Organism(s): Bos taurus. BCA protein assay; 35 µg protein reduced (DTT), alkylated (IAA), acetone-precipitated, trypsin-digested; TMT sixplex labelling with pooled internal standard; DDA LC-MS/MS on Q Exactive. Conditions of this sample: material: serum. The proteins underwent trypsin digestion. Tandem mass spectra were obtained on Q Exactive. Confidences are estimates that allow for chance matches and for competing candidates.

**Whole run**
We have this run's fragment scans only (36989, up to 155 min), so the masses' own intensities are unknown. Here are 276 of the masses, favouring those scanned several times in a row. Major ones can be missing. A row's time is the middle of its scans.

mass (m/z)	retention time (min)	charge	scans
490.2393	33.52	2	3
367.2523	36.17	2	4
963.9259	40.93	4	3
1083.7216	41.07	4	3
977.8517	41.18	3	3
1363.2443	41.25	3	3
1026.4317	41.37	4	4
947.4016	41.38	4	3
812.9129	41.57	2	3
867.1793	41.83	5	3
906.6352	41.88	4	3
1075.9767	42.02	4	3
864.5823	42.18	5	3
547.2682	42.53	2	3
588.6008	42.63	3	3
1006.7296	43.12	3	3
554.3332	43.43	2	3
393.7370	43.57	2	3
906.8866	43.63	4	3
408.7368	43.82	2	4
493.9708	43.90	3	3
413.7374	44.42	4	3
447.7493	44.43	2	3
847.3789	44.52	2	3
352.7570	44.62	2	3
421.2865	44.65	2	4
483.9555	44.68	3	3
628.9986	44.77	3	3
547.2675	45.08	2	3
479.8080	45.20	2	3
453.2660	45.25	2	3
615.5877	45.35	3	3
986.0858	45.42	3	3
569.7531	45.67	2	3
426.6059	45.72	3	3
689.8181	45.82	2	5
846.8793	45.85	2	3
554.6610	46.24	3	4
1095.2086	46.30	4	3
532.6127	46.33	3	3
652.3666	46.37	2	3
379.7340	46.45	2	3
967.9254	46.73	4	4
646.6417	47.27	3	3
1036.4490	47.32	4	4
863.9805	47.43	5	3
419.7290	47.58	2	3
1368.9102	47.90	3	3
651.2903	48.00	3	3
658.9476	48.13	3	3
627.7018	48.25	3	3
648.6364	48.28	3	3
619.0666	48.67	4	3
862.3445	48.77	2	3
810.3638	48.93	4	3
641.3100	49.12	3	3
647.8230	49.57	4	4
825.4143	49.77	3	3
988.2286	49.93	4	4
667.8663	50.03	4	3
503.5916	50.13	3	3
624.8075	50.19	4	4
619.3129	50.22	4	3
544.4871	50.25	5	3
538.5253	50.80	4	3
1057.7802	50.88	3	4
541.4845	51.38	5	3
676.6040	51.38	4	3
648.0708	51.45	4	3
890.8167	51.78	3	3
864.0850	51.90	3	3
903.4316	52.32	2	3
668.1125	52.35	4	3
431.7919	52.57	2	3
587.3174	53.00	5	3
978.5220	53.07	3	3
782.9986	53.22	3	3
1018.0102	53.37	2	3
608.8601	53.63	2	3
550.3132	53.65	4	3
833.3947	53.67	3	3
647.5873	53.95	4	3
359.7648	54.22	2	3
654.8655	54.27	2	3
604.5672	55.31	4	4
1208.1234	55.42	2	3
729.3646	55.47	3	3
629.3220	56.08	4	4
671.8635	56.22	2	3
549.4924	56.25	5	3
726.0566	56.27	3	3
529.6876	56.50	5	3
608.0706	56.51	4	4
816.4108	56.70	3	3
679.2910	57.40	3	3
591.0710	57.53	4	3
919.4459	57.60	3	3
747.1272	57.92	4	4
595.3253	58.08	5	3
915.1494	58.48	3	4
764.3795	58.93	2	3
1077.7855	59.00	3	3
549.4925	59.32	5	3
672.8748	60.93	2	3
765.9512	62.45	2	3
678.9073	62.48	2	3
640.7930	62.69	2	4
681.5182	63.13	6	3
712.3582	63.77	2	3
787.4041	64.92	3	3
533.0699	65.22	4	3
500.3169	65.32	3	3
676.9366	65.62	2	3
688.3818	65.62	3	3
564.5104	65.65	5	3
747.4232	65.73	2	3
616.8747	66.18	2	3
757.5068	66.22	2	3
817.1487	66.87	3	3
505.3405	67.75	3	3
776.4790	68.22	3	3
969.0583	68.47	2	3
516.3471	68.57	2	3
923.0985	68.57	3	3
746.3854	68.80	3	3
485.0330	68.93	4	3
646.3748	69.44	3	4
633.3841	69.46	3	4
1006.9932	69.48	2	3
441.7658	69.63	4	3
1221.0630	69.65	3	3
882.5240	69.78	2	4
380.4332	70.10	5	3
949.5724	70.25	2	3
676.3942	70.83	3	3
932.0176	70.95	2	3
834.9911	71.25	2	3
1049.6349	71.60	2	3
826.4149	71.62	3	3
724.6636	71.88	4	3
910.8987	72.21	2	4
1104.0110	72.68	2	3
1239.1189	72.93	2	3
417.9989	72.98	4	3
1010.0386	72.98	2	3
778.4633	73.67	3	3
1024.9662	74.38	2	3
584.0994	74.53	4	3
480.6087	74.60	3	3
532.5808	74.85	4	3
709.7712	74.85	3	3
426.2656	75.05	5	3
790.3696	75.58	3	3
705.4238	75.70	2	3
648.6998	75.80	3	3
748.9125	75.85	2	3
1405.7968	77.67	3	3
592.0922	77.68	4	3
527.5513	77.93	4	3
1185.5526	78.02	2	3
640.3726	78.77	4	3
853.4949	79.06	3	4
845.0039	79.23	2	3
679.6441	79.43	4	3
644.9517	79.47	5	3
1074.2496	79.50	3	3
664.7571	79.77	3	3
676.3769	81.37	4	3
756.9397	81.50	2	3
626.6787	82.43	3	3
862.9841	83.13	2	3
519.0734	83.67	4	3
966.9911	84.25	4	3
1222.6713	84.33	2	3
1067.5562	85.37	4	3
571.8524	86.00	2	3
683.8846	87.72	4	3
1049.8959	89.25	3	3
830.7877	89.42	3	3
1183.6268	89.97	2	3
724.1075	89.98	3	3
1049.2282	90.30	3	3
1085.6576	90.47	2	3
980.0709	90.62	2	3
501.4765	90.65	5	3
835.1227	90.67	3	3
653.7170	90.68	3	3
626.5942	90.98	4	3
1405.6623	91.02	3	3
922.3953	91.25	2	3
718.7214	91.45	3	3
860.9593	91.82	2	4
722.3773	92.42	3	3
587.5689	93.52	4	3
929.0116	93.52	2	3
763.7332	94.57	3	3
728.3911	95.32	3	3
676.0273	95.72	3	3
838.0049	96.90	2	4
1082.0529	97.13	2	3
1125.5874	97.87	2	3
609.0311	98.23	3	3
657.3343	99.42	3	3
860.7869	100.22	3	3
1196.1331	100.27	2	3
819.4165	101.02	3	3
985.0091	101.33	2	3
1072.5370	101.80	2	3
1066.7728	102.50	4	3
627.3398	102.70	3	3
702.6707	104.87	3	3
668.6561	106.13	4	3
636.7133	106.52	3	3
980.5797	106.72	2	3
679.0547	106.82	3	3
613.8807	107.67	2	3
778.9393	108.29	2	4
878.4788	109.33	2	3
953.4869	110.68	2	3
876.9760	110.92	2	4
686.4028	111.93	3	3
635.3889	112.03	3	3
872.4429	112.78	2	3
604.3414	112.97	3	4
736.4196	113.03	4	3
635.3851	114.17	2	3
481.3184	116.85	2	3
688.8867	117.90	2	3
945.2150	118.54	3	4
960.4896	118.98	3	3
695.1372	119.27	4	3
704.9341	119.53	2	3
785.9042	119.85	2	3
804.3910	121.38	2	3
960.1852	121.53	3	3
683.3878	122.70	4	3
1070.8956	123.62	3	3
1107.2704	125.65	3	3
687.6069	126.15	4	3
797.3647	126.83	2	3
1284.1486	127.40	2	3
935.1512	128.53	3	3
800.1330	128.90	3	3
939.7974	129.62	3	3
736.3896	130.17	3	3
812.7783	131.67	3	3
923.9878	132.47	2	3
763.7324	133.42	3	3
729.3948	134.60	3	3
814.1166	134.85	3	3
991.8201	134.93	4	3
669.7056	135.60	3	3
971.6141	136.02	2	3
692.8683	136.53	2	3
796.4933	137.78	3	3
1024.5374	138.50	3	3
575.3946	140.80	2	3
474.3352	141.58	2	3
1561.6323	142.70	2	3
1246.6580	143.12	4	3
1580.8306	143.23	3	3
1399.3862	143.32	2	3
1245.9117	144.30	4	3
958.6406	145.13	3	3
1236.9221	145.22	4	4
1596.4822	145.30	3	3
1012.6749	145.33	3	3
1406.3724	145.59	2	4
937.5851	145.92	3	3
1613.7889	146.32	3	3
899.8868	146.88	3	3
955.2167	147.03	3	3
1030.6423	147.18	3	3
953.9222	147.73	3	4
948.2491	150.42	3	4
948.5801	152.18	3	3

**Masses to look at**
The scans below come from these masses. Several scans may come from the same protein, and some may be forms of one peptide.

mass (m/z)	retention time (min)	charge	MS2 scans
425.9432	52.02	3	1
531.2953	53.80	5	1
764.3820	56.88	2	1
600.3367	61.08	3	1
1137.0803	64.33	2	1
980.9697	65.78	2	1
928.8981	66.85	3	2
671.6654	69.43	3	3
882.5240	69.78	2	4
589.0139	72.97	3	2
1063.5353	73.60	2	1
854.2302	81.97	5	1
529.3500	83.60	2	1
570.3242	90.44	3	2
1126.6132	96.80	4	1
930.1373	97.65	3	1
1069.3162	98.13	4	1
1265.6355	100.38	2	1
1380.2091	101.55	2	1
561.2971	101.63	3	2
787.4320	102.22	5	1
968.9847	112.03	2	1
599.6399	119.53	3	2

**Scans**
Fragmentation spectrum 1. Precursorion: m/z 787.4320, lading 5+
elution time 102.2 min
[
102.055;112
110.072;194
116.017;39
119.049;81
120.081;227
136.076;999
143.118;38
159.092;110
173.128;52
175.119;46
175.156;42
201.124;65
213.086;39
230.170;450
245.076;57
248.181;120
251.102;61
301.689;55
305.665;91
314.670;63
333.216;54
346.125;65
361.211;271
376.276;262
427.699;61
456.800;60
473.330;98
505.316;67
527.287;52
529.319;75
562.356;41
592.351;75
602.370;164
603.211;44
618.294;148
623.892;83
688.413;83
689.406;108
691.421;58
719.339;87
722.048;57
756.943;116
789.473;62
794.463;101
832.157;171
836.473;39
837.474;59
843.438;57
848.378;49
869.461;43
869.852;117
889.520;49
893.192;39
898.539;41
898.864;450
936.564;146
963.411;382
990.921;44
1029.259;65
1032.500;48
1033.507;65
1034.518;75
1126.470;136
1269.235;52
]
Match: [TMT6plex]-MPC[Carbamidomethyl]TEDYLSLILNRLC[Carbamidomethyl]VLHEK[TMT6plex]TPVSEK[TMT6plex] (near certain)
Source protein: Albumin (ALB, P02769)
Ion assignments: 102.055 imm E, 110.072 imm H, 136.076 imm Y, 173.128 int LS-CO, 201.124 int LS, 230.170 intact tag, 245.076 int ED, 333.216 a1, 346.125 int TED, 361.211 b1, 376.276 y1, 505.316 y2, 592.351 y3, 603.211 int PC[Carbamidomethyl]TED, 618.294 b3, 623.892 y7^2, 688.413 y8^2, 691.421 y4, 719.339 b4, 756.943 y9^2, 794.463 y16^3, 832.157 y17^3, 848.378 b5, 869.852 y18^3, 889.520 y6, 898.864 y19^3, 936.564 y20^3, 963.411 b6, 990.921 y21^3, 1029.259 y22^3, 1126.470 b7

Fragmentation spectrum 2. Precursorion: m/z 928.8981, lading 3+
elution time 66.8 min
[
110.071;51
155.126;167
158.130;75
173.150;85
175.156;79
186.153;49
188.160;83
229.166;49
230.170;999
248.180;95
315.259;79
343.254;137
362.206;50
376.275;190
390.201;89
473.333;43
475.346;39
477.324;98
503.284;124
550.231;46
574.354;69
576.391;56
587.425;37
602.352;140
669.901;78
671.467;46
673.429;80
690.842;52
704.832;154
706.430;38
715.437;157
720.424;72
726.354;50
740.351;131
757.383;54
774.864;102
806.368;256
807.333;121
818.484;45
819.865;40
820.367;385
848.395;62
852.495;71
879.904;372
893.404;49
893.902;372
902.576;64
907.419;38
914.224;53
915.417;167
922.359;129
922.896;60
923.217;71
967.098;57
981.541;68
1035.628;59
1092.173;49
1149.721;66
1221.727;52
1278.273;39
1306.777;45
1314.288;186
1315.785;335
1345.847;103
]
Match: [TMT6plex]-LC[Carbamidomethyl]VLHEK[TMT6plex]TPVSEK[TMT6plex]VTK[TMT6plex] (near certain)
Source protein: Albumin (ALB, P02769)
Ion assignments: 110.071 imm H, 230.170 intact tag, 315.259 a1, 343.254 b1, 376.275 y1, 477.324 y2, 503.284 b2, 574.354 a3, 576.391 y3, 602.352 b3, 669.901 b7^2, 673.429 y8^2, 715.437 b4, 720.424 b8^2, 818.484 b10^2, 852.495 b5, 902.576 y10^2, 922.896 precursor-H2O^3, 923.217 precursor-NH3^3, 967.098 y11^2, 981.541 b6, 1035.628 y12^2, 1092.173 y13^2, 1149.721 y6, 1221.727 y15^2, 1345.847 y8

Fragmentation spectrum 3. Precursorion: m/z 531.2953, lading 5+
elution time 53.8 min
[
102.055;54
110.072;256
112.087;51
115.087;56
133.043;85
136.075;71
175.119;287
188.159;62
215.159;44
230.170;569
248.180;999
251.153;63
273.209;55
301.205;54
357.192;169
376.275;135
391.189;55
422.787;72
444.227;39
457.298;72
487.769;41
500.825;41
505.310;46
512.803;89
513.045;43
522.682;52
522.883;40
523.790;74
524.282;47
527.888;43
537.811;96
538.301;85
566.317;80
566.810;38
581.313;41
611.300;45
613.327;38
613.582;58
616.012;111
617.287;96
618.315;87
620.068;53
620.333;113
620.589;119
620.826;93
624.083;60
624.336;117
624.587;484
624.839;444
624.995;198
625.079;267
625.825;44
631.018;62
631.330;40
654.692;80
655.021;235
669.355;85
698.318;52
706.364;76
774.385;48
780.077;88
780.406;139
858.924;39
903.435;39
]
Match: [TMT6plex]-SLGK[TMT6plex]VGTRC[Carbamidomethyl]C[Carbamidomethyl]TK[TMT6plex]PESER (very likely)
Source protein: Albumin (ALB, P02769)
Ion assignments: 102.055 imm E, 112.087 imm R-NH3, 133.043 imm C(cam), 175.119 y1, 230.170 intact tag, 391.189 y3, 422.787 b4^2, 487.769 y6^2, 500.825 b6^2, 527.888 precursor-NH3^5, 538.301 y7^2, 617.287 y5, 618.315 y8^2, 698.318 y9^2

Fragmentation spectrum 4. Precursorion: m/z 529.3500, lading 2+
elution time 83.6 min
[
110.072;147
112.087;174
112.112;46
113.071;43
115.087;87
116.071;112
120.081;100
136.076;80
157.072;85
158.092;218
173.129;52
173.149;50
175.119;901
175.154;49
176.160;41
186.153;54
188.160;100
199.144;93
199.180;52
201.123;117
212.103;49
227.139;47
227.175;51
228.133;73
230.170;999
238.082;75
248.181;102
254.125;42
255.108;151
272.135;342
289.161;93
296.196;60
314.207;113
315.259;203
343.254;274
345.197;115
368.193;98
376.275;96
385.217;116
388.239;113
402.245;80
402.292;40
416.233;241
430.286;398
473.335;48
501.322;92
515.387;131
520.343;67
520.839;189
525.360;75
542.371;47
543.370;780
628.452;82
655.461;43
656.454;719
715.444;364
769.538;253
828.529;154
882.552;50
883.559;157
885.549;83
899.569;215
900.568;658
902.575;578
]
Match: [TMT6plex]-LSLILNR (near certain)
Source protein: Albumin (ALB, P02769)
Ion assignments: 112.087 imm R-NH3, 158.092 y1-NH3, 173.129 int SL-CO, 175.119 y1, 199.180 int LI-CO, 201.123 int SL, 227.175 int LI, 228.133 int LN, 230.170 intact tag, 272.135 y2-NH3, 289.161 y2, 296.196 int SLI-H2O, 314.207 int SLI, 315.259 a1, 343.254 b1, 385.217 y3-NH3, 402.245 y3, 402.292 a2, 430.286 b2, 520.343 precursor-H2O^2, 520.839 precursor-NH3^2, 525.360 b3-H2O, 543.370 b3, 656.454 b4, 715.444 y6, 769.538 b5

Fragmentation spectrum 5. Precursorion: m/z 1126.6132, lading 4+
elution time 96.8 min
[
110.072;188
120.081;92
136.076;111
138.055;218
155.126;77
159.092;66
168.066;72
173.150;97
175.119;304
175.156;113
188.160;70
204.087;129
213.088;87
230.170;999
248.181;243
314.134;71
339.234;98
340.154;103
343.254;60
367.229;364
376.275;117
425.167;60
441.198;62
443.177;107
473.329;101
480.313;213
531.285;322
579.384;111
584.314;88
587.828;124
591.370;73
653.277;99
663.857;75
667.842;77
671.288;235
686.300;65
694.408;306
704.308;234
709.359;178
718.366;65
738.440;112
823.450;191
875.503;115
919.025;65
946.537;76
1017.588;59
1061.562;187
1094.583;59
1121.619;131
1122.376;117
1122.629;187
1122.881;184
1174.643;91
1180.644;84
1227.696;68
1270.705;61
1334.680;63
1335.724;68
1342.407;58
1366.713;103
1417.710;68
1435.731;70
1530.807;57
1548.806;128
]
Match: [TMT6plex]-HLVDEPQNLIK[TMT6plex]QNC[Carbamidomethyl]DQFEK[TMT6plex]LGEYGFQNALIVR (very likely)
Source protein: Albumin (ALB, P02769)
Ion assignments: 110.072 imm H, 120.081 imm F, 136.076 imm Y, 175.119 y1, 230.170 intact tag, 339.234 a1, 367.229 b1, 441.198 int VDEP, 480.313 b2, 579.384 b3, 694.408 b4, 823.450 b5, 919.025 y14^2, 1017.588 y9, 1180.644 y10, 1366.713 y12

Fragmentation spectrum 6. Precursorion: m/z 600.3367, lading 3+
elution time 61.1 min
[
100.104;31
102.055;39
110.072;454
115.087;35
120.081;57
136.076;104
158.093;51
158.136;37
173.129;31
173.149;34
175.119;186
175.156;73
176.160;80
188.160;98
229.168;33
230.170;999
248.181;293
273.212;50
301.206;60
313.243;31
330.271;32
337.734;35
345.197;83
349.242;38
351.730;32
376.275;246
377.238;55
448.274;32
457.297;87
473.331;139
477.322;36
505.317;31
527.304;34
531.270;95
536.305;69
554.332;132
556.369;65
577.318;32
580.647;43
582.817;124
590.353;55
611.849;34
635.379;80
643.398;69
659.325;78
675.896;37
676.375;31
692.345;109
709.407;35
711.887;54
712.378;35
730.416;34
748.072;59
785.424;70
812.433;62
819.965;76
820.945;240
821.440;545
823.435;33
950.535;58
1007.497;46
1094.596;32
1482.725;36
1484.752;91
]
Match: [TMT6plex]-FAEDK[TMT6plex]DVC[Carbamidomethyl]K[TMT6plex] (near certain)
Source protein: Albumin (ALB, P02769)
Ion assignments: 102.055 imm E, 120.081 imm F, 230.170 intact tag, 349.242 a1, 376.275 y1, 377.238 b1, 448.274 b2, 536.305 y2, 554.332 y5^2, 577.318 b3, 582.817 b6^2, 611.849 y6^2, 635.379 y3, 676.375 y7^2, 692.345 b4, 711.887 y8^2

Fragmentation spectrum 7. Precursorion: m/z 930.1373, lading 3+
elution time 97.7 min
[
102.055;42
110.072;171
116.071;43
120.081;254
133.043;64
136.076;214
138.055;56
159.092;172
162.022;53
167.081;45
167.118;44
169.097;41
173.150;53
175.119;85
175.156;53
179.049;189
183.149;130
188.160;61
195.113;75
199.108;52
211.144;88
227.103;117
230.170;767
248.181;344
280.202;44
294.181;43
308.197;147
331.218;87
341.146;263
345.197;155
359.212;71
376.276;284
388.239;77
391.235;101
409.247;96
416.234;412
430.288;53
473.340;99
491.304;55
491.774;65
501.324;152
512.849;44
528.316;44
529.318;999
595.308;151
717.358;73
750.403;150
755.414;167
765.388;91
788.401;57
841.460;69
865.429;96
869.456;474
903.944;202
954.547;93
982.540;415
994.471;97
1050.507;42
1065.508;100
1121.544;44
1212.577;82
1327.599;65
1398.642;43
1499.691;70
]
Match: [TMT6plex]-DAIPENLPPLTADFAEDK[TMT6plex]DVC[Carbamidomethyl] (near certain)
Source protein: Albumin (ALB, P02769)
Ion assignments: 102.055 imm E, 120.081 imm F, 133.043 imm C(cam), 167.118 int PP-CO, 179.049 y1, 183.149 int IP-CO, 195.113 int PP, 199.108 int PE-CO, 211.144 int IP, 227.103 int PE, 230.170 intact tag, 308.197 int LPP, 341.146 int PEN, 345.197 b1, 388.239 a2, 409.247 int PPLT, 416.234 b2, 501.324 a3, 529.318 b3, 595.308 int PPLTAD, 717.358 int EDK[TMT6plex]D, 750.403 y4, 755.414 b5, 841.460 a6, 865.429 y5, 869.456 b6, 903.944 y14^2, 954.547 a7, 982.540 b7, 994.471 y6, 1065.508 y7, 1121.544 y18-H2O^2, 1212.577 y8, 1327.599 y9, 1398.642 y10, 1499.691 y11

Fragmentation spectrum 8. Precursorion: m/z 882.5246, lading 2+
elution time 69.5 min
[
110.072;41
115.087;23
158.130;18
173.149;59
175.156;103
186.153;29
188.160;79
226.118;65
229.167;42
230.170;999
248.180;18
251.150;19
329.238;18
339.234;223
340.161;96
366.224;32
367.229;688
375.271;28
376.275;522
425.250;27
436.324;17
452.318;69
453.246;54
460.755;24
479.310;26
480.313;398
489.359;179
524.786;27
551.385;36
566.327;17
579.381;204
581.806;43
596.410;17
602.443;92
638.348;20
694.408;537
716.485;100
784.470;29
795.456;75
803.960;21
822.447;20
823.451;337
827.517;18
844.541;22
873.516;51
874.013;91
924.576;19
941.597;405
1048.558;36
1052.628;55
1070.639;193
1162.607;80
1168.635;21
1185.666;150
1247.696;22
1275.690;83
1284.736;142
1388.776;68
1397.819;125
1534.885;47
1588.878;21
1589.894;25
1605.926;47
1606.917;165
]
Compared with scan 5, this peptide measures about 2739.39 Da lighter. Recurring here: that scan's b1, b2, b3, b4 and b5.
Match: [TMT6plex]-HLVDEPQNLIK[TMT6plex] (near certain)
Source protein: Albumin (ALB, P02769)
Ion assignments: 110.072 imm H, 226.118 int PQ, 230.170 intact tag, 339.234 a1, 340.161 int PQN, 367.229 b1, 376.275 y1, 452.318 a2, 453.246 int PQNL, 460.755 b6^2, 480.313 b2, 489.359 y2, 524.786 b7^2, 551.385 a3, 566.327 int PQNLI, 579.381 b3, 581.806 b8^2, 602.443 y3, 638.348 b9^2, 694.408 b4, 716.485 y4, 795.456 a5, 823.451 b5, 827.517 y5-NH3, 844.541 y5, 873.516 precursor-H2O^2, 874.013 precursor-NH3^2, 924.576 y6-NH3, 941.597 y6, 1048.558 b7, 1052.628 y7-H2O, 1070.639 y7, 1162.607 b8, 1168.635 y8-NH3, 1185.666 y8, 1247.696 a9, 1275.690 b9, 1284.736 y9, 1388.776 b10, 1397.819 y10

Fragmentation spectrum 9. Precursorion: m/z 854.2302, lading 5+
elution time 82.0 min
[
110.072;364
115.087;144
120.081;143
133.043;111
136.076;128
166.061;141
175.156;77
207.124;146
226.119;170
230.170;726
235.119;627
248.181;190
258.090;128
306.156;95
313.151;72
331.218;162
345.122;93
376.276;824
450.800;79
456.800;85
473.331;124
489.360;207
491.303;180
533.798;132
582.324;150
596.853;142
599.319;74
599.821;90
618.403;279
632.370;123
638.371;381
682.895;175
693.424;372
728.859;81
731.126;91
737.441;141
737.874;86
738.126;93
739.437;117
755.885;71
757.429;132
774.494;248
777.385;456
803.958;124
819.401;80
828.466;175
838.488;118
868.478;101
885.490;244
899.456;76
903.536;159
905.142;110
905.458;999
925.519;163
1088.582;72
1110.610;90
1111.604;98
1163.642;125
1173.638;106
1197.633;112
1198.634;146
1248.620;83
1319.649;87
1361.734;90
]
Match: [TMT6plex]-LAK[TMT6plex]EYEATLEEC[Carbamidomethyl]C[Carbamidomethyl]AK[TMT6plex]DDPHAC[Carbamidomethyl]YSTVFDK[TMT6plex] (near certain)
Source protein: Albumin (ALB, P02769)
Ion assignments: 110.072 imm H, 120.081 imm F, 133.043 imm C(cam), 136.076 imm Y, 207.124 int PH-CO, 230.170 intact tag, 235.119 int PH, 306.156 int PHA, 376.276 y1, 450.800 b4^2, 491.303 y2, 596.853 b6^2, 632.370 b7^2, 638.371 y3, 682.895 b8^2, 728.859 y10^2, 737.441 y4, 739.437 b9^2, 777.385 y11^2, 803.958 b10^2, 838.488 y5, 868.478 b11^2, 905.458 b17^3, 925.519 y6, 1088.582 y7, 1248.620 y8, 1319.649 y9

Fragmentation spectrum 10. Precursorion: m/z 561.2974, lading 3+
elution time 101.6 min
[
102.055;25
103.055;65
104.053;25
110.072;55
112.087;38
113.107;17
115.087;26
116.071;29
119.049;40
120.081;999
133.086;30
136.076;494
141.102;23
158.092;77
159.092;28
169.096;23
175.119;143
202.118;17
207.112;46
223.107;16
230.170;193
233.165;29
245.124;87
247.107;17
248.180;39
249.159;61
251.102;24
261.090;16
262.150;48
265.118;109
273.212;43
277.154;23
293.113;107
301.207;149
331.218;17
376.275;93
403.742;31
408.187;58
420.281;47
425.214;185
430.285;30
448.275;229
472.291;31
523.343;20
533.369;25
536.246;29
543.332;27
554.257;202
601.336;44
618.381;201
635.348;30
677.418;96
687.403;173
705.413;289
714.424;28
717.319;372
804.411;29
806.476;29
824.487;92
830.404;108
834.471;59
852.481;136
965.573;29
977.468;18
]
Match: [TMT6plex]-AFLGSFLYEYSR (near certain)
Source protein: Albumin (ALB, P02769)
Ion assignments: 102.055 imm E, 112.087 imm R-NH3, 120.081 imm F, 136.076 imm Y, 158.092 y1-NH3, 175.119 y1, 223.107 int YS-CO, 230.170 intact tag, 245.124 y2-NH3, 249.159 int LY-CO, 251.102 int YS, 262.150 y2, 265.118 int YE-CO, 273.212 a1, 277.154 int LY, 293.113 int YE, 301.207 b1, 408.187 y3-NH3, 420.281 a2, 425.214 y3, 448.275 b2, 533.369 a3, 536.246 y4-H2O, 554.257 y4, 618.381 b4, 677.418 a5, 687.403 b5-H2O, 705.413 b5, 717.319 y5, 824.487 a6, 830.404 y6, 834.471 b6-H2O, 852.481 b6, 965.573 b7, 977.468 y7

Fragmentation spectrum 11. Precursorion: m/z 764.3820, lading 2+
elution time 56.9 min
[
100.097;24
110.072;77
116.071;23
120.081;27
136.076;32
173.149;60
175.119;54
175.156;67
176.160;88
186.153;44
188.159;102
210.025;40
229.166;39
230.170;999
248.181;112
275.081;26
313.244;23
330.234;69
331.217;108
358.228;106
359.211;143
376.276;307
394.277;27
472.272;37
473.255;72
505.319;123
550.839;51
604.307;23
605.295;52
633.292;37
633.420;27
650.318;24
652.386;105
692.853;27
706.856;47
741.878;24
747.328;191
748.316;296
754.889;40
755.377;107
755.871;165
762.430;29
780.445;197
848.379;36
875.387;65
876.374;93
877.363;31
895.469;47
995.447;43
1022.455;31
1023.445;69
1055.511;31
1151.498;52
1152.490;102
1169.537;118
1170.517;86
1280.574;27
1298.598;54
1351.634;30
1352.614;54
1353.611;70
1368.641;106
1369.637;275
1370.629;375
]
Match: [TMT6plex]-Q[Deamidated]NC[Carbamidomethyl]DQFEK[TMT6plex] (toss-up) / [TMT6plex]-QN[Deamidated]C[Carbamidomethyl]DQFEK[TMT6plex] (toss-up)
Localization is not certain.
Source protein: Albumin (ALB, P02769)
Ion assignments under the best match: 120.081 imm F, 230.170 intact tag, 331.217 a1, 359.211 b1, 376.276 y1, 473.255 b2, 505.319 y2, 605.295 a3, 633.292 b3, 652.386 y3, 748.316 b4, 755.377 precursor-H2O^2, 755.871 precursor-NH3^2, 762.430 y4-H2O, 780.445 y4, 848.379 a5, 876.374 b5, 895.469 y5, 995.447 a6, 1023.445 b6, 1055.511 y6, 1152.490 b7, 1169.537 y7

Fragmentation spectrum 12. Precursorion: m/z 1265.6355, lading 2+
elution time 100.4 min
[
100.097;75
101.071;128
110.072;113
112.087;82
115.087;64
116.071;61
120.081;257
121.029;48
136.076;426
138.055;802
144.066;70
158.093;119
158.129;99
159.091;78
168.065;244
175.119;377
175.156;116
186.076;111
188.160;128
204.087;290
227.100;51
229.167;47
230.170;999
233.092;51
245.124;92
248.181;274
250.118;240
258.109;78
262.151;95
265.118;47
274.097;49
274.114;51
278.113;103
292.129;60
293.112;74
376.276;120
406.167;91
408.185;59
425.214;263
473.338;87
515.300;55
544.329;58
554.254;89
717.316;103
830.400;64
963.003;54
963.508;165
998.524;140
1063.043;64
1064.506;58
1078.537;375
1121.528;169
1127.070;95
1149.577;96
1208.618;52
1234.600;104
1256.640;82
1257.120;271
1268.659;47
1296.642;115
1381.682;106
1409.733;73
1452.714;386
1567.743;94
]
Relative to scan 10, this peptide measures about 848.39 Da heavier. Shared peaks include scan 10's y1, y2, y3, y4, y5 and y6. Shifted by that mass: scan 10's b1 to 1149.577 (b8 here), b2 to 1296.642 (b9 here).
Match: NYQEAK[TMT6plex]DAFLGSFLYEYSR (very likely)
Source protein: Albumin (ALB, P02769)
Ion assignments: 101.071 imm Q, 112.087 imm R-NH3, 120.081 imm F, 136.076 imm Y, 158.093 y1-NH3, 175.119 y1, 230.170 intact tag, 245.124 y2-NH3, 250.118 a2, 258.109 int QE, 262.151 y2, 265.118 int YE-CO, 278.113 b2, 292.129 int YQ, 293.112 int YE, 406.167 b3, 408.185 y3-NH3, 425.214 y3, 544.329 int AK[TMT6plex]D, 554.254 y4, 717.316 y5, 830.400 y6, 963.003 y14^2, 963.508 b6, 998.524 y15^2, 1063.043 y16^2, 1064.506 y8, 1078.537 b7, 1121.528 y9, 1127.070 y17^2, 1149.577 b8, 1208.618 y18^2, 1234.600 y10, 1257.120 precursor-NH3^2, 1296.642 b9, 1381.682 y11, 1409.733 b10, 1452.714 y12, 1567.743 y13

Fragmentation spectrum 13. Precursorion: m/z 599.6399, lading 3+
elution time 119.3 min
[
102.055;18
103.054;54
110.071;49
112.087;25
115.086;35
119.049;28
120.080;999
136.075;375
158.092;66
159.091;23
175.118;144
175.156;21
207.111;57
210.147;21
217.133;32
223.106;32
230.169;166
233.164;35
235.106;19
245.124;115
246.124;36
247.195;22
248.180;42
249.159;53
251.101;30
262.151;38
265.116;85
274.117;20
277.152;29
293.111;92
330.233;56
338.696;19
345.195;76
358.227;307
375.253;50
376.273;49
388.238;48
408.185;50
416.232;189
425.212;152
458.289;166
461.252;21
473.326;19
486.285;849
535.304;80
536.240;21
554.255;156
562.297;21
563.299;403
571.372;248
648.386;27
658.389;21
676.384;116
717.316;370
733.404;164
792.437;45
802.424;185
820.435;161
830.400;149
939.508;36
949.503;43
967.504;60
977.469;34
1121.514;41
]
Relative to scan 10, the neutral mass is about 115.03 Da heavier. The peaks in common include scan 10's y1, y2, y3, y4, y5, y6 and y7. Shifted by that mass: scan 10's b1 to 416.232 (b2 here), b2 to 563.299 (b3 here), b4 to 733.404 (b5 here), b5 to 820.435 (b6 here), b6 to 967.504 (b7 here).
Match: [TMT6plex]-DAFLGSFLYEYSR (near certain)
Source protein: Albumin (ALB, P02769)
Ion assignments: 102.055 imm E, 112.087 imm R-NH3, 120.080 imm F, 136.075 imm Y, 158.092 y1-NH3, 175.118 y1, 207.111 int SF-CO, 223.106 int YS-CO, 230.169 intact tag, 235.106 int SF, 245.124 y2-NH3, 249.159 int LY-CO, 251.101 int YS, 262.151 y2, 265.116 int YE-CO, 277.152 int LY, 293.111 int YE, 345.195 b1, 388.238 a2, 408.185 y3-NH3, 416.232 b2, 425.212 y3, 535.304 a3, 536.240 y4-H2O, 554.255 y4, 563.299 b3, 648.386 a4, 676.384 b4, 717.316 y5, 733.404 b5, 792.437 a6, 802.424 b6-H2O, 820.435 b6, 830.400 y6, 939.508 a7, 967.504 b7, 977.469 y7, 1121.514 y9

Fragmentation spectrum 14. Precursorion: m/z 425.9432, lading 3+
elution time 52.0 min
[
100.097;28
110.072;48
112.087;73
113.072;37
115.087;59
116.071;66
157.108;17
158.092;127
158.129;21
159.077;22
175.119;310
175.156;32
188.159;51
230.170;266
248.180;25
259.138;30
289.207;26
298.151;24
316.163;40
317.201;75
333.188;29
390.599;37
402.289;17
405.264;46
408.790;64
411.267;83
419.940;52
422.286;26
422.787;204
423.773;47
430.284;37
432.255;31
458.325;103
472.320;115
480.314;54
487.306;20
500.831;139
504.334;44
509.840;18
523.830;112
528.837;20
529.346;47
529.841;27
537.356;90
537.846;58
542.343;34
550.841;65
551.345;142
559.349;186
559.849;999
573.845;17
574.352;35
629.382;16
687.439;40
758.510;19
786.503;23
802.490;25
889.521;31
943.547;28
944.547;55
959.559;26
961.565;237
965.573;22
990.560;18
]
Compared with scan 3, the neutral mass is about 1376.63 Da lighter. The peaks in common include scan 3's b4^2, b6^2 and y1.
Match: [TMT6plex]-SLGK[TMT6plex]VGTR (near certain)
Source protein: Albumin (ALB, P02769)
Ion assignments: 112.087 imm R-NH3, 157.108 y1-H2O, 158.092 y1-NH3, 175.119 y1, 230.170 intact tag, 259.138 y2-NH3, 289.207 a1, 316.163 y3-NH3, 317.201 b1, 333.188 y3, 402.289 a2, 419.940 precursor-H2O^3, 422.787 b4^2, 423.773 y6^2, 430.284 b2, 432.255 y4, 472.320 b5^2, 480.314 y7^2, 487.306 b3, 500.831 b6^2, 542.343 b7-H2O^2

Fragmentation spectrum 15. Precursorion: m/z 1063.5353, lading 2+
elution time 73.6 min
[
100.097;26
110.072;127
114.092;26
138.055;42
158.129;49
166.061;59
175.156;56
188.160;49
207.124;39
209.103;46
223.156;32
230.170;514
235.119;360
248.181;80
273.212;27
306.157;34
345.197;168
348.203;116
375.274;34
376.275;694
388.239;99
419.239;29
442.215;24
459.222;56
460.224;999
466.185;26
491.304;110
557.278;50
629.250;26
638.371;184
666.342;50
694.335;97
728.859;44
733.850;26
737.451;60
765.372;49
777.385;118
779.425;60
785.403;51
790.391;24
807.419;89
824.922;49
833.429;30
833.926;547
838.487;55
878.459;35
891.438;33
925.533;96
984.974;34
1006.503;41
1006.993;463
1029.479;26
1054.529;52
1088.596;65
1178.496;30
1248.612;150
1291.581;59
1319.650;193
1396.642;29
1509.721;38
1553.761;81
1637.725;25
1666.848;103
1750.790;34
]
Match: [TMT6plex]-DDPHAC[Carbamidomethyl]YSTVFDK[TMT6plex]L (likely)
Source protein: Albumin (ALB, P02769), if the peptide is right
Ion assignments: 110.072 imm H, 114.092 y1-H2O, 230.170 intact tag, 306.157 int PHA, 345.197 b1, 442.215 b2-H2O, 460.224 b2, 466.185 int PHAC[Carbamidomethyl], 557.278 b3, 629.250 int PHAC[Carbamidomethyl]Y, 666.342 a4, 694.335 b4, 765.372 b5, 785.403 y11^2, 824.922 y12-H2O^2, 833.926 y12^2, 891.438 y13^2, 1054.529 precursor-H2O^2, 1666.848 y12

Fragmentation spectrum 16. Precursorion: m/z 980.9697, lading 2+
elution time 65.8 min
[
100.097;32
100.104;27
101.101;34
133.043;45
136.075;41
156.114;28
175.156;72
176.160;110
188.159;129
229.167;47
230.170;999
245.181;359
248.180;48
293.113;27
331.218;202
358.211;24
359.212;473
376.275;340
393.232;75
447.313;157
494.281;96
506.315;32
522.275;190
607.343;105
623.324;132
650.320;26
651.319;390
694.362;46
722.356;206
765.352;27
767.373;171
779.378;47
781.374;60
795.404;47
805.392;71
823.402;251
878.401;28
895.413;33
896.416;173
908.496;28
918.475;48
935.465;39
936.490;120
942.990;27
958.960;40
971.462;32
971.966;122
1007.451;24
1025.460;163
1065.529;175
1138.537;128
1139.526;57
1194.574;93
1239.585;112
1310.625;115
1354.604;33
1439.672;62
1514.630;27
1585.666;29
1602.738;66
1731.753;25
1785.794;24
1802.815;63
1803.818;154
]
Match: [TMT6plex]-EYEATLEEC[Carbamidomethyl]C[Carbamidomethyl]AK[TMT6plex] (near certain)
Source protein: Albumin (ALB, P02769)
Ion assignments: 133.043 imm C(cam), 136.075 imm Y, 230.170 intact tag, 293.113 int YE, 331.218 a1, 359.212 b1, 376.275 y1, 447.313 y2, 494.281 a2, 522.275 b2, 607.343 y3, 623.324 a3, 651.319 b3, 694.362 a4, 722.356 b4, 767.373 y4, 795.404 a5, 805.392 b5-H2O, 823.402 b5, 878.401 y5-H2O, 896.416 y5, 908.496 a6, 918.475 b6-H2O, 936.490 b6, 971.966 precursor-H2O^2, 1007.451 y6-H2O, 1025.460 y6, 1065.529 b7, 1138.537 y7, 1194.574 b8, 1239.585 y8, 1310.625 y9, 1354.604 b9, 1439.672 y10, 1514.630 b10, 1585.666 b11, 1602.738 y11

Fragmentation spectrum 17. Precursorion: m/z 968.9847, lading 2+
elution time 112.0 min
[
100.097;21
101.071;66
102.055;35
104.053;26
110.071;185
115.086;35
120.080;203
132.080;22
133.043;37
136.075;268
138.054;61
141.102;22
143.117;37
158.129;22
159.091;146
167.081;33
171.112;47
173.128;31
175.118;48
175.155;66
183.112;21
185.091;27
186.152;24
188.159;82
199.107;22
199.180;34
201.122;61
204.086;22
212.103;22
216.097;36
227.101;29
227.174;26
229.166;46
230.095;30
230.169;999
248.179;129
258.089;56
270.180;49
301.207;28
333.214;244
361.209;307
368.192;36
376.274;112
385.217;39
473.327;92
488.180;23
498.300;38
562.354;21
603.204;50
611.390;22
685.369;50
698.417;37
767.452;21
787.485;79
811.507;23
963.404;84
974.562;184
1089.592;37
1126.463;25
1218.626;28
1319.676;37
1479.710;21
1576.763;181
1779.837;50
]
Compared with scan 1, this peptide measures about 1996.17 Da lighter. The peaks in common include scan 1's b1, b6 and b7.
Match: [TMT6plex]-MPC[Carbamidomethyl]TEDYLSLILN[Ammonia-loss]R (likely)
Source protein: Albumin (ALB, P02769), if the peptide is right
Ion assignments: 102.055 imm E, 104.053 imm M, 133.043 imm C(cam), 136.075 imm Y, 175.118 y1, 230.169 intact tag, 333.214 a1, 361.209 b1, 368.192 y3-NH3, 385.217 y3, 488.180 int PC[Carbamidomethyl]TE, 498.300 y4, 603.204 int PC[Carbamidomethyl]TED, 611.390 y5, 698.417 y6, 811.507 y7, 963.404 b6, 974.562 y8, 1089.592 y9, 1126.463 b7, 1218.626 y10, 1319.676 y11, 1479.710 y12, 1576.763 y13

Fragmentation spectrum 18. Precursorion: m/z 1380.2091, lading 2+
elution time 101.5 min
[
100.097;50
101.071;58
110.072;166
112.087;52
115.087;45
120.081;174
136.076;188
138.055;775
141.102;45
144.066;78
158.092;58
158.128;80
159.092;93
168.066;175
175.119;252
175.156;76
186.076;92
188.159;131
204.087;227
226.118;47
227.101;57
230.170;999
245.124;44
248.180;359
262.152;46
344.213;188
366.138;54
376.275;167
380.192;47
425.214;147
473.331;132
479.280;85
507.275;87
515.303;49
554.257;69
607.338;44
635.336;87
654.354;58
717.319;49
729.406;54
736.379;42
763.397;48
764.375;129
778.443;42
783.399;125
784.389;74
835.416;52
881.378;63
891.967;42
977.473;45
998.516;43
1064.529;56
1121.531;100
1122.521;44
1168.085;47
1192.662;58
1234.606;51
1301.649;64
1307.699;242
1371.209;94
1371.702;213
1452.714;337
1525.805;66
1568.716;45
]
Against scan 12, this peptide measures about 229.15 Da heavier. The peaks in common include scan 12's y2, y3, y4, y5, y9, y10, y12 and y15^2. Moved by the same mass: that scan's b6 to 1192.662, b7 to 1307.699, b9 to 1525.805.
Match: [TMT6plex]-NYQEAK[TMT6plex]DAFLGSFLYEYSR (near certain)
Source protein: Albumin (ALB, P02769)
Ion assignments: 101.071 imm Q, 112.087 imm R-NH3, 120.081 imm F, 136.076 imm Y, 158.092 y1-NH3, 175.119 y1, 230.170 intact tag, 245.124 y2-NH3, 262.152 y2, 344.213 b1, 425.214 y3, 479.280 a2, 507.275 b2, 554.257 y4, 607.338 a3, 635.336 b3, 717.319 y5, 736.379 a4, 763.397 b9^2, 764.375 b4, 835.416 b5, 891.967 b12^2, 977.473 y7, 998.516 y15^2, 1121.531 y9, 1192.662 b6, 1234.606 y10, 1307.699 b7, 1371.209 precursor-H2O^2, 1371.702 precursor-NH3^2, 1452.714 y12, 1525.805 b9

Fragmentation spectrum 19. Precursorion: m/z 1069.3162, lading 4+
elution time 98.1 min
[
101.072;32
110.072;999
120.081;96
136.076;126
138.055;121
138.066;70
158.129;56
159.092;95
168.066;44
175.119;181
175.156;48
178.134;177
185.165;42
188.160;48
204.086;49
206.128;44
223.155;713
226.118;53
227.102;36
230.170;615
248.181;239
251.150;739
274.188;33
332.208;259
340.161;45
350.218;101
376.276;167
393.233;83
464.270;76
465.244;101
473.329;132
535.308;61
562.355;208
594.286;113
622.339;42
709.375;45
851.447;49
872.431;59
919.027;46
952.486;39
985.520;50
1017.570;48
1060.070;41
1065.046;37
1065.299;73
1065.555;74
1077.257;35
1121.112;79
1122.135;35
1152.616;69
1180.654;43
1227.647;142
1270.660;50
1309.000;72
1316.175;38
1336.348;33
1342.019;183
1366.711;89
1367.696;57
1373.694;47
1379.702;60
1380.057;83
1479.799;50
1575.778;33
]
Against scan 5, the neutral mass is about 229.19 Da lighter. Recurring here: that scan's y1, y9, y10, y12 and y14^2.
Match: HLVDEPQNLIK[TMT6plex]QNC[Carbamidomethyl]DQFEK[TMT6plex]LGEYGFQNALIVR (very likely)
Source protein: Albumin (ALB, P02769)
Ion assignments: 101.072 imm Q, 110.072 imm H, 120.081 imm F, 136.076 imm Y, 175.119 y1, 223.155 a2, 226.118 int PQ, 227.102 int EP, 230.170 intact tag, 251.150 b2, 274.188 y2, 332.208 b3-H2O, 340.161 int PQN, 350.218 b3, 465.244 b4, 594.286 b5, 919.027 y14^2, 1017.570 y9, 1065.046 precursor-NH3^4, 1065.299 precursor-NH3^4 13C, 1065.555 precursor-NH3^4 13C2, 1121.112 y17^2, 1152.616 y25^3, 1180.654 y10, 1227.647 y27^3, 1270.660 y28^3, 1309.000 y29^3, 1342.019 y30^3, 1366.711 y12, 1379.702 y21^2, 1479.799 y13

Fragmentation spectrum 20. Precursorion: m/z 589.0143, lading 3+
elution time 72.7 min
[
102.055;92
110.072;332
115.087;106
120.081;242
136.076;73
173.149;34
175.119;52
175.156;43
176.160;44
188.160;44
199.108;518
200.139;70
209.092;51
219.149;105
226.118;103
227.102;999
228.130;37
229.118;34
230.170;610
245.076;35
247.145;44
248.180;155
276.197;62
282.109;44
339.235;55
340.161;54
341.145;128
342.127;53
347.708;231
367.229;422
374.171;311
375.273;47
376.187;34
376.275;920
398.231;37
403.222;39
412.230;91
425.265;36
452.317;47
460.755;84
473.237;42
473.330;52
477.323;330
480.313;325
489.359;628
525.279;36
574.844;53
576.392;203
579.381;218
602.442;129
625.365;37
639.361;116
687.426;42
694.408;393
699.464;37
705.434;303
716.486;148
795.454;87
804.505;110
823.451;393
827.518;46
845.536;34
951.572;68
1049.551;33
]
Compared with scan 8, the neutral mass is about 0.99 Da heavier. Recurring here: that scan's b3, b4, b5, b6^2, y1, y2, y3 and y4. Moved by the same mass, divided by the ion's charge: scan 8's b7 to 1049.551, b7^2 to 525.279, y5 to 845.536.
Match: [TMT6plex]-HLVDEPQ[Deamidated]NLIK[TMT6plex] (near certain)
Source protein: Albumin (ALB, P02769)
Ion assignments: 102.055 imm E, 110.072 imm H, 199.108 int EP-CO, 209.092 int EP-H2O, 227.102 int EP, 230.170 intact tag, 245.076 int DE, 339.235 a1, 341.145 int PQ[Deamidated]N, 342.127 int DEP, 347.708 b4^2, 367.229 b1, 376.275 y1, 403.222 b5-H2O^2, 412.230 b5^2, 452.317 a2, 460.755 b6^2, 480.313 b2, 489.359 y2, 525.279 b7^2, 579.381 b3, 602.442 y3, 694.408 b4, 699.464 y4-NH3, 716.486 y4, 795.454 a5, 823.451 b5, 845.536 y5, 1049.551 b7

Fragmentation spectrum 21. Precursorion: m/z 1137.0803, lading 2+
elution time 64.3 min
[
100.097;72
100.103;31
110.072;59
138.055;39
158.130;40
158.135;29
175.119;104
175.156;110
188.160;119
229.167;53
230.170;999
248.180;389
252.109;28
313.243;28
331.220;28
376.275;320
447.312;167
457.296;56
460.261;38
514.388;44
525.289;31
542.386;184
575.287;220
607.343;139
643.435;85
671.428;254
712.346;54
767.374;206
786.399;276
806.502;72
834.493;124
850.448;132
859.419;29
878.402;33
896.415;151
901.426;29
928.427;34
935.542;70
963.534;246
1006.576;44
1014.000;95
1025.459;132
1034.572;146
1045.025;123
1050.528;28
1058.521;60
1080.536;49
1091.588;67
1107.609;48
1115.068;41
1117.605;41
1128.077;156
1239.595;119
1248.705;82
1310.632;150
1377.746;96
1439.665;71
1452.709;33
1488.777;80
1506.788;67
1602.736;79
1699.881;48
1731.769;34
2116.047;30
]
Compared with scan 16, the neutral mass is about 312.22 Da heavier. Recurring here: that scan's y3, y4, y5, y6, y8, y9, y10 and y11. Shifted by that mass: that scan's b1 to 671.428 (b4 here), b2 to 834.493 (b5 here), b3 to 963.534 (b6 here), b4 to 1034.572 (b7 here), b6 to 1248.705 (b9 here).
Match: LAK[TMT6plex]EYEATLEEC[Carbamidomethyl]C[Carbamidomethyl]AK[TMT6plex] (near certain)
Source protein: Albumin (ALB, P02769)
Ion assignments: 230.170 intact tag, 376.275 y1, 447.312 y2, 514.388 a3, 542.386 b3, 607.343 y3, 643.435 a4, 671.428 b4, 767.374 y4, 806.502 a5, 834.493 b5, 878.402 y5-H2O, 896.415 y5, 935.542 a6, 963.534 b6, 1006.576 a7, 1025.459 y6, 1034.572 b7, 1045.025 y13^2, 1080.536 y14^2, 1117.605 b8-H2O, 1128.077 precursor-H2O^2, 1239.595 y8, 1248.705 b9, 1310.632 y9, 1377.746 b10, 1439.665 y10, 1488.777 b11-H2O, 1506.788 b11, 1602.736 y11, 1731.769 y12

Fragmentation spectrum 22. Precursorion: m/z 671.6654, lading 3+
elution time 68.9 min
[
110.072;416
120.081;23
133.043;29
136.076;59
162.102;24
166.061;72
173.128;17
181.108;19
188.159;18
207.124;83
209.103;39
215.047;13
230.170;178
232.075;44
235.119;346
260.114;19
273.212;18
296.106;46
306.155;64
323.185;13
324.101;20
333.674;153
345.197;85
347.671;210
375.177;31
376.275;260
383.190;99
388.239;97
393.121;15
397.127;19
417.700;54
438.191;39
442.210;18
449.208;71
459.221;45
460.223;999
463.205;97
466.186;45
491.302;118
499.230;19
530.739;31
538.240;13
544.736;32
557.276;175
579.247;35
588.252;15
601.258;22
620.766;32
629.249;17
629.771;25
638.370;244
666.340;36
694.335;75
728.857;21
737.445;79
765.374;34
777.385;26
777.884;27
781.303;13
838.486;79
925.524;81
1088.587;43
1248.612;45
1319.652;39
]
Relative to scan 9, the neutral mass is about 2254.14 Da lighter. Recurring here: that scan's y4, y5, y6, y7, y8, y9, y10^2 and y11^2.
Match: [TMT6plex]-DDPHAC[Carbamidomethyl]YSTVFDK[TMT6plex] (near certain)
Source protein: Albumin (ALB, P02769)
Ion assignments: 110.072 imm H, 120.081 imm F, 133.043 imm C(cam), 136.076 imm Y, 181.108 int HA-CO, 207.124 int PH-CO, 209.103 int HA, 230.170 intact tag, 232.075 int AC[Carbamidomethyl], 235.119 int PH, 296.106 int C[Carbamidomethyl]Y-CO, 306.155 int PHA, 324.101 int C[Carbamidomethyl]Y, 345.197 b1, 347.671 b4^2, 376.275 y1, 383.190 b5^2, 442.210 b2-H2O, 460.223 b2, 463.205 b6^2, 466.186 int PHAC[Carbamidomethyl], 491.302 y2, 544.736 b7^2, 557.276 b3, 579.247 b8-H2O^2, 588.252 b8^2, 629.249 int PHAC[Carbamidomethyl]Y, 629.771 b9-H2O^2, 638.370 y3, 666.340 a4, 694.335 b4, 728.857 y10^2, 737.445 y4, 765.374 b5, 777.385 y11^2, 777.884 y11^2 13C, 838.486 y5, 925.524 y6, 1088.587 y7, 1248.612 y8, 1319.652 y9

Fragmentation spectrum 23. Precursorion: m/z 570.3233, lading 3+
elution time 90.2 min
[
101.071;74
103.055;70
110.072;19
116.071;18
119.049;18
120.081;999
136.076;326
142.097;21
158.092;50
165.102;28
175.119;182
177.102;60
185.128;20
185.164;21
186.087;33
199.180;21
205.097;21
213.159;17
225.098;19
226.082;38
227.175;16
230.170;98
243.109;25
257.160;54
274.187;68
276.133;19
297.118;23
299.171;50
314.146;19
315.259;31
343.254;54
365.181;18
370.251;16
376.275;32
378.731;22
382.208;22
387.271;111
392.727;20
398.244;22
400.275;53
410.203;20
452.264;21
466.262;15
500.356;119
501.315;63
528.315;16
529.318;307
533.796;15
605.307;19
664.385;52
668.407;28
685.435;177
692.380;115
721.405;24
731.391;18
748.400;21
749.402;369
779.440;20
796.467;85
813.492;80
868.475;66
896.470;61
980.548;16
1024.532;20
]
Match: [TMT6plex]-LGEYGFQNALIVR (near certain)
Source protein: Albumin (ALB, P02769)
Ion assignments: 101.071 imm Q, 120.081 imm F, 136.076 imm Y, 158.092 y1-NH3, 175.119 y1, 177.102 int GF-CO, 185.128 int AL, 185.164 int IV-CO, 186.087 int NA, 199.180 int LI-CO, 205.097 int GF, 213.159 int IV, 227.175 int LI, 230.170 intact tag, 243.109 int QN, 257.160 y2-NH3, 274.187 y2, 276.133 int FQ, 299.171 int NAL, 314.146 int QNA, 315.259 a1, 343.254 b1, 387.271 y3, 400.275 b2, 500.356 y4, 529.318 b3, 664.385 a4, 668.407 y6-NH3, 685.435 y6, 692.380 b4, 721.405 a5, 731.391 b5-H2O, 749.402 b5, 796.467 y7-NH3, 813.492 y7, 868.475 a6, 896.470 b6, 1024.532 b7

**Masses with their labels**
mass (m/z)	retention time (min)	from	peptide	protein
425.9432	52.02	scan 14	[TMT6plex]-SLGK[TMT6plex]VGTR	ALB
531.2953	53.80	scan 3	[TMT6plex]-SLGK[TMT6plex]VGTRC[Carbamidomethyl]C[Carbamidomethyl]TK[TMT6plex]PESER	ALB
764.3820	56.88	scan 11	[TMT6plex]-Q[Deamidated]NC[Carbamidomethyl]DQFEK[TMT6plex] (site uncertain)	ALB
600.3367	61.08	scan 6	[TMT6plex]-FAEDK[TMT6plex]DVC[Carbamidomethyl]K[TMT6plex]	ALB
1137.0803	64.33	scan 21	LAK[TMT6plex]EYEATLEEC[Carbamidomethyl]C[Carbamidomethyl]AK[TMT6plex]	ALB
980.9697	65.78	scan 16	[TMT6plex]-EYEATLEEC[Carbamidomethyl]C[Carbamidomethyl]AK[TMT6plex]	ALB
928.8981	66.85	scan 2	[TMT6plex]-LC[Carbamidomethyl]VLHEK[TMT6plex]TPVSEK[TMT6plex]VTK[TMT6plex]	ALB
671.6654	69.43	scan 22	[TMT6plex]-DDPHAC[Carbamidomethyl]YSTVFDK[TMT6plex]	ALB
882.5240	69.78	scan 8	[TMT6plex]-HLVDEPQNLIK[TMT6plex]	ALB
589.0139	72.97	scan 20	[TMT6plex]-HLVDEPQ[Deamidated]NLIK[TMT6plex]	ALB
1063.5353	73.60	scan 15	[TMT6plex]-DDPHAC[Carbamidomethyl]YSTVFDK[TMT6plex]L (uncertain)	ALB, if the peptide is right
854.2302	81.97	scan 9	[TMT6plex]-LAK[TMT6plex]EYEATLEEC[Carbamidomethyl]C[Carbamidomethyl]AK[TMT6plex]DDPHAC[Carbamidomethyl]YSTVFDK[TMT6plex]	ALB
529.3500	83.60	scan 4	[TMT6plex]-LSLILNR	ALB
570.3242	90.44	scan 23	[TMT6plex]-LGEYGFQNALIVR	ALB
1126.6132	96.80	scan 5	[TMT6plex]-HLVDEPQNLIK[TMT6plex]QNC[Carbamidomethyl]DQFEK[TMT6plex]LGEYGFQNALIVR	ALB
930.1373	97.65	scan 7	[TMT6plex]-DAIPENLPPLTADFAEDK[TMT6plex]DVC[Carbamidomethyl]	ALB
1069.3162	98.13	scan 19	HLVDEPQNLIK[TMT6plex]QNC[Carbamidomethyl]DQFEK[TMT6plex]LGEYGFQNALIVR	ALB
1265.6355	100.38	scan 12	NYQEAK[TMT6plex]DAFLGSFLYEYSR	ALB
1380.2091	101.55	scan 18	[TMT6plex]-NYQEAK[TMT6plex]DAFLGSFLYEYSR	ALB
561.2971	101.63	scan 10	[TMT6plex]-AFLGSFLYEYSR	ALB
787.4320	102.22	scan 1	[TMT6plex]-MPC[Carbamidomethyl]TEDYLSLILNRLC[Carbamidomethyl]VLHEK[TMT6plex]TPVSEK[TMT6plex]	ALB
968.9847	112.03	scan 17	[TMT6plex]-MPC[Carbamidomethyl]TEDYLSLILN[Ammonia-loss]R (uncertain)	ALB, if the peptide is right
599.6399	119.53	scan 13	[TMT6plex]-DAFLGSFLYEYSR	ALB

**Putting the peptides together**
- Scans 1, 2, 3, 4, 5, 6, 7, 8, 9, 10, 11, 12, 13, 14, 16, 18, 19, 20, 21, 22 and 23: 18 peptides of Albumin (ALB, P02769). These scans cover residues 319-359, 372-399, 402-433 and 452-498 of its 607 residues. Scans 15 and 17 may belong here too.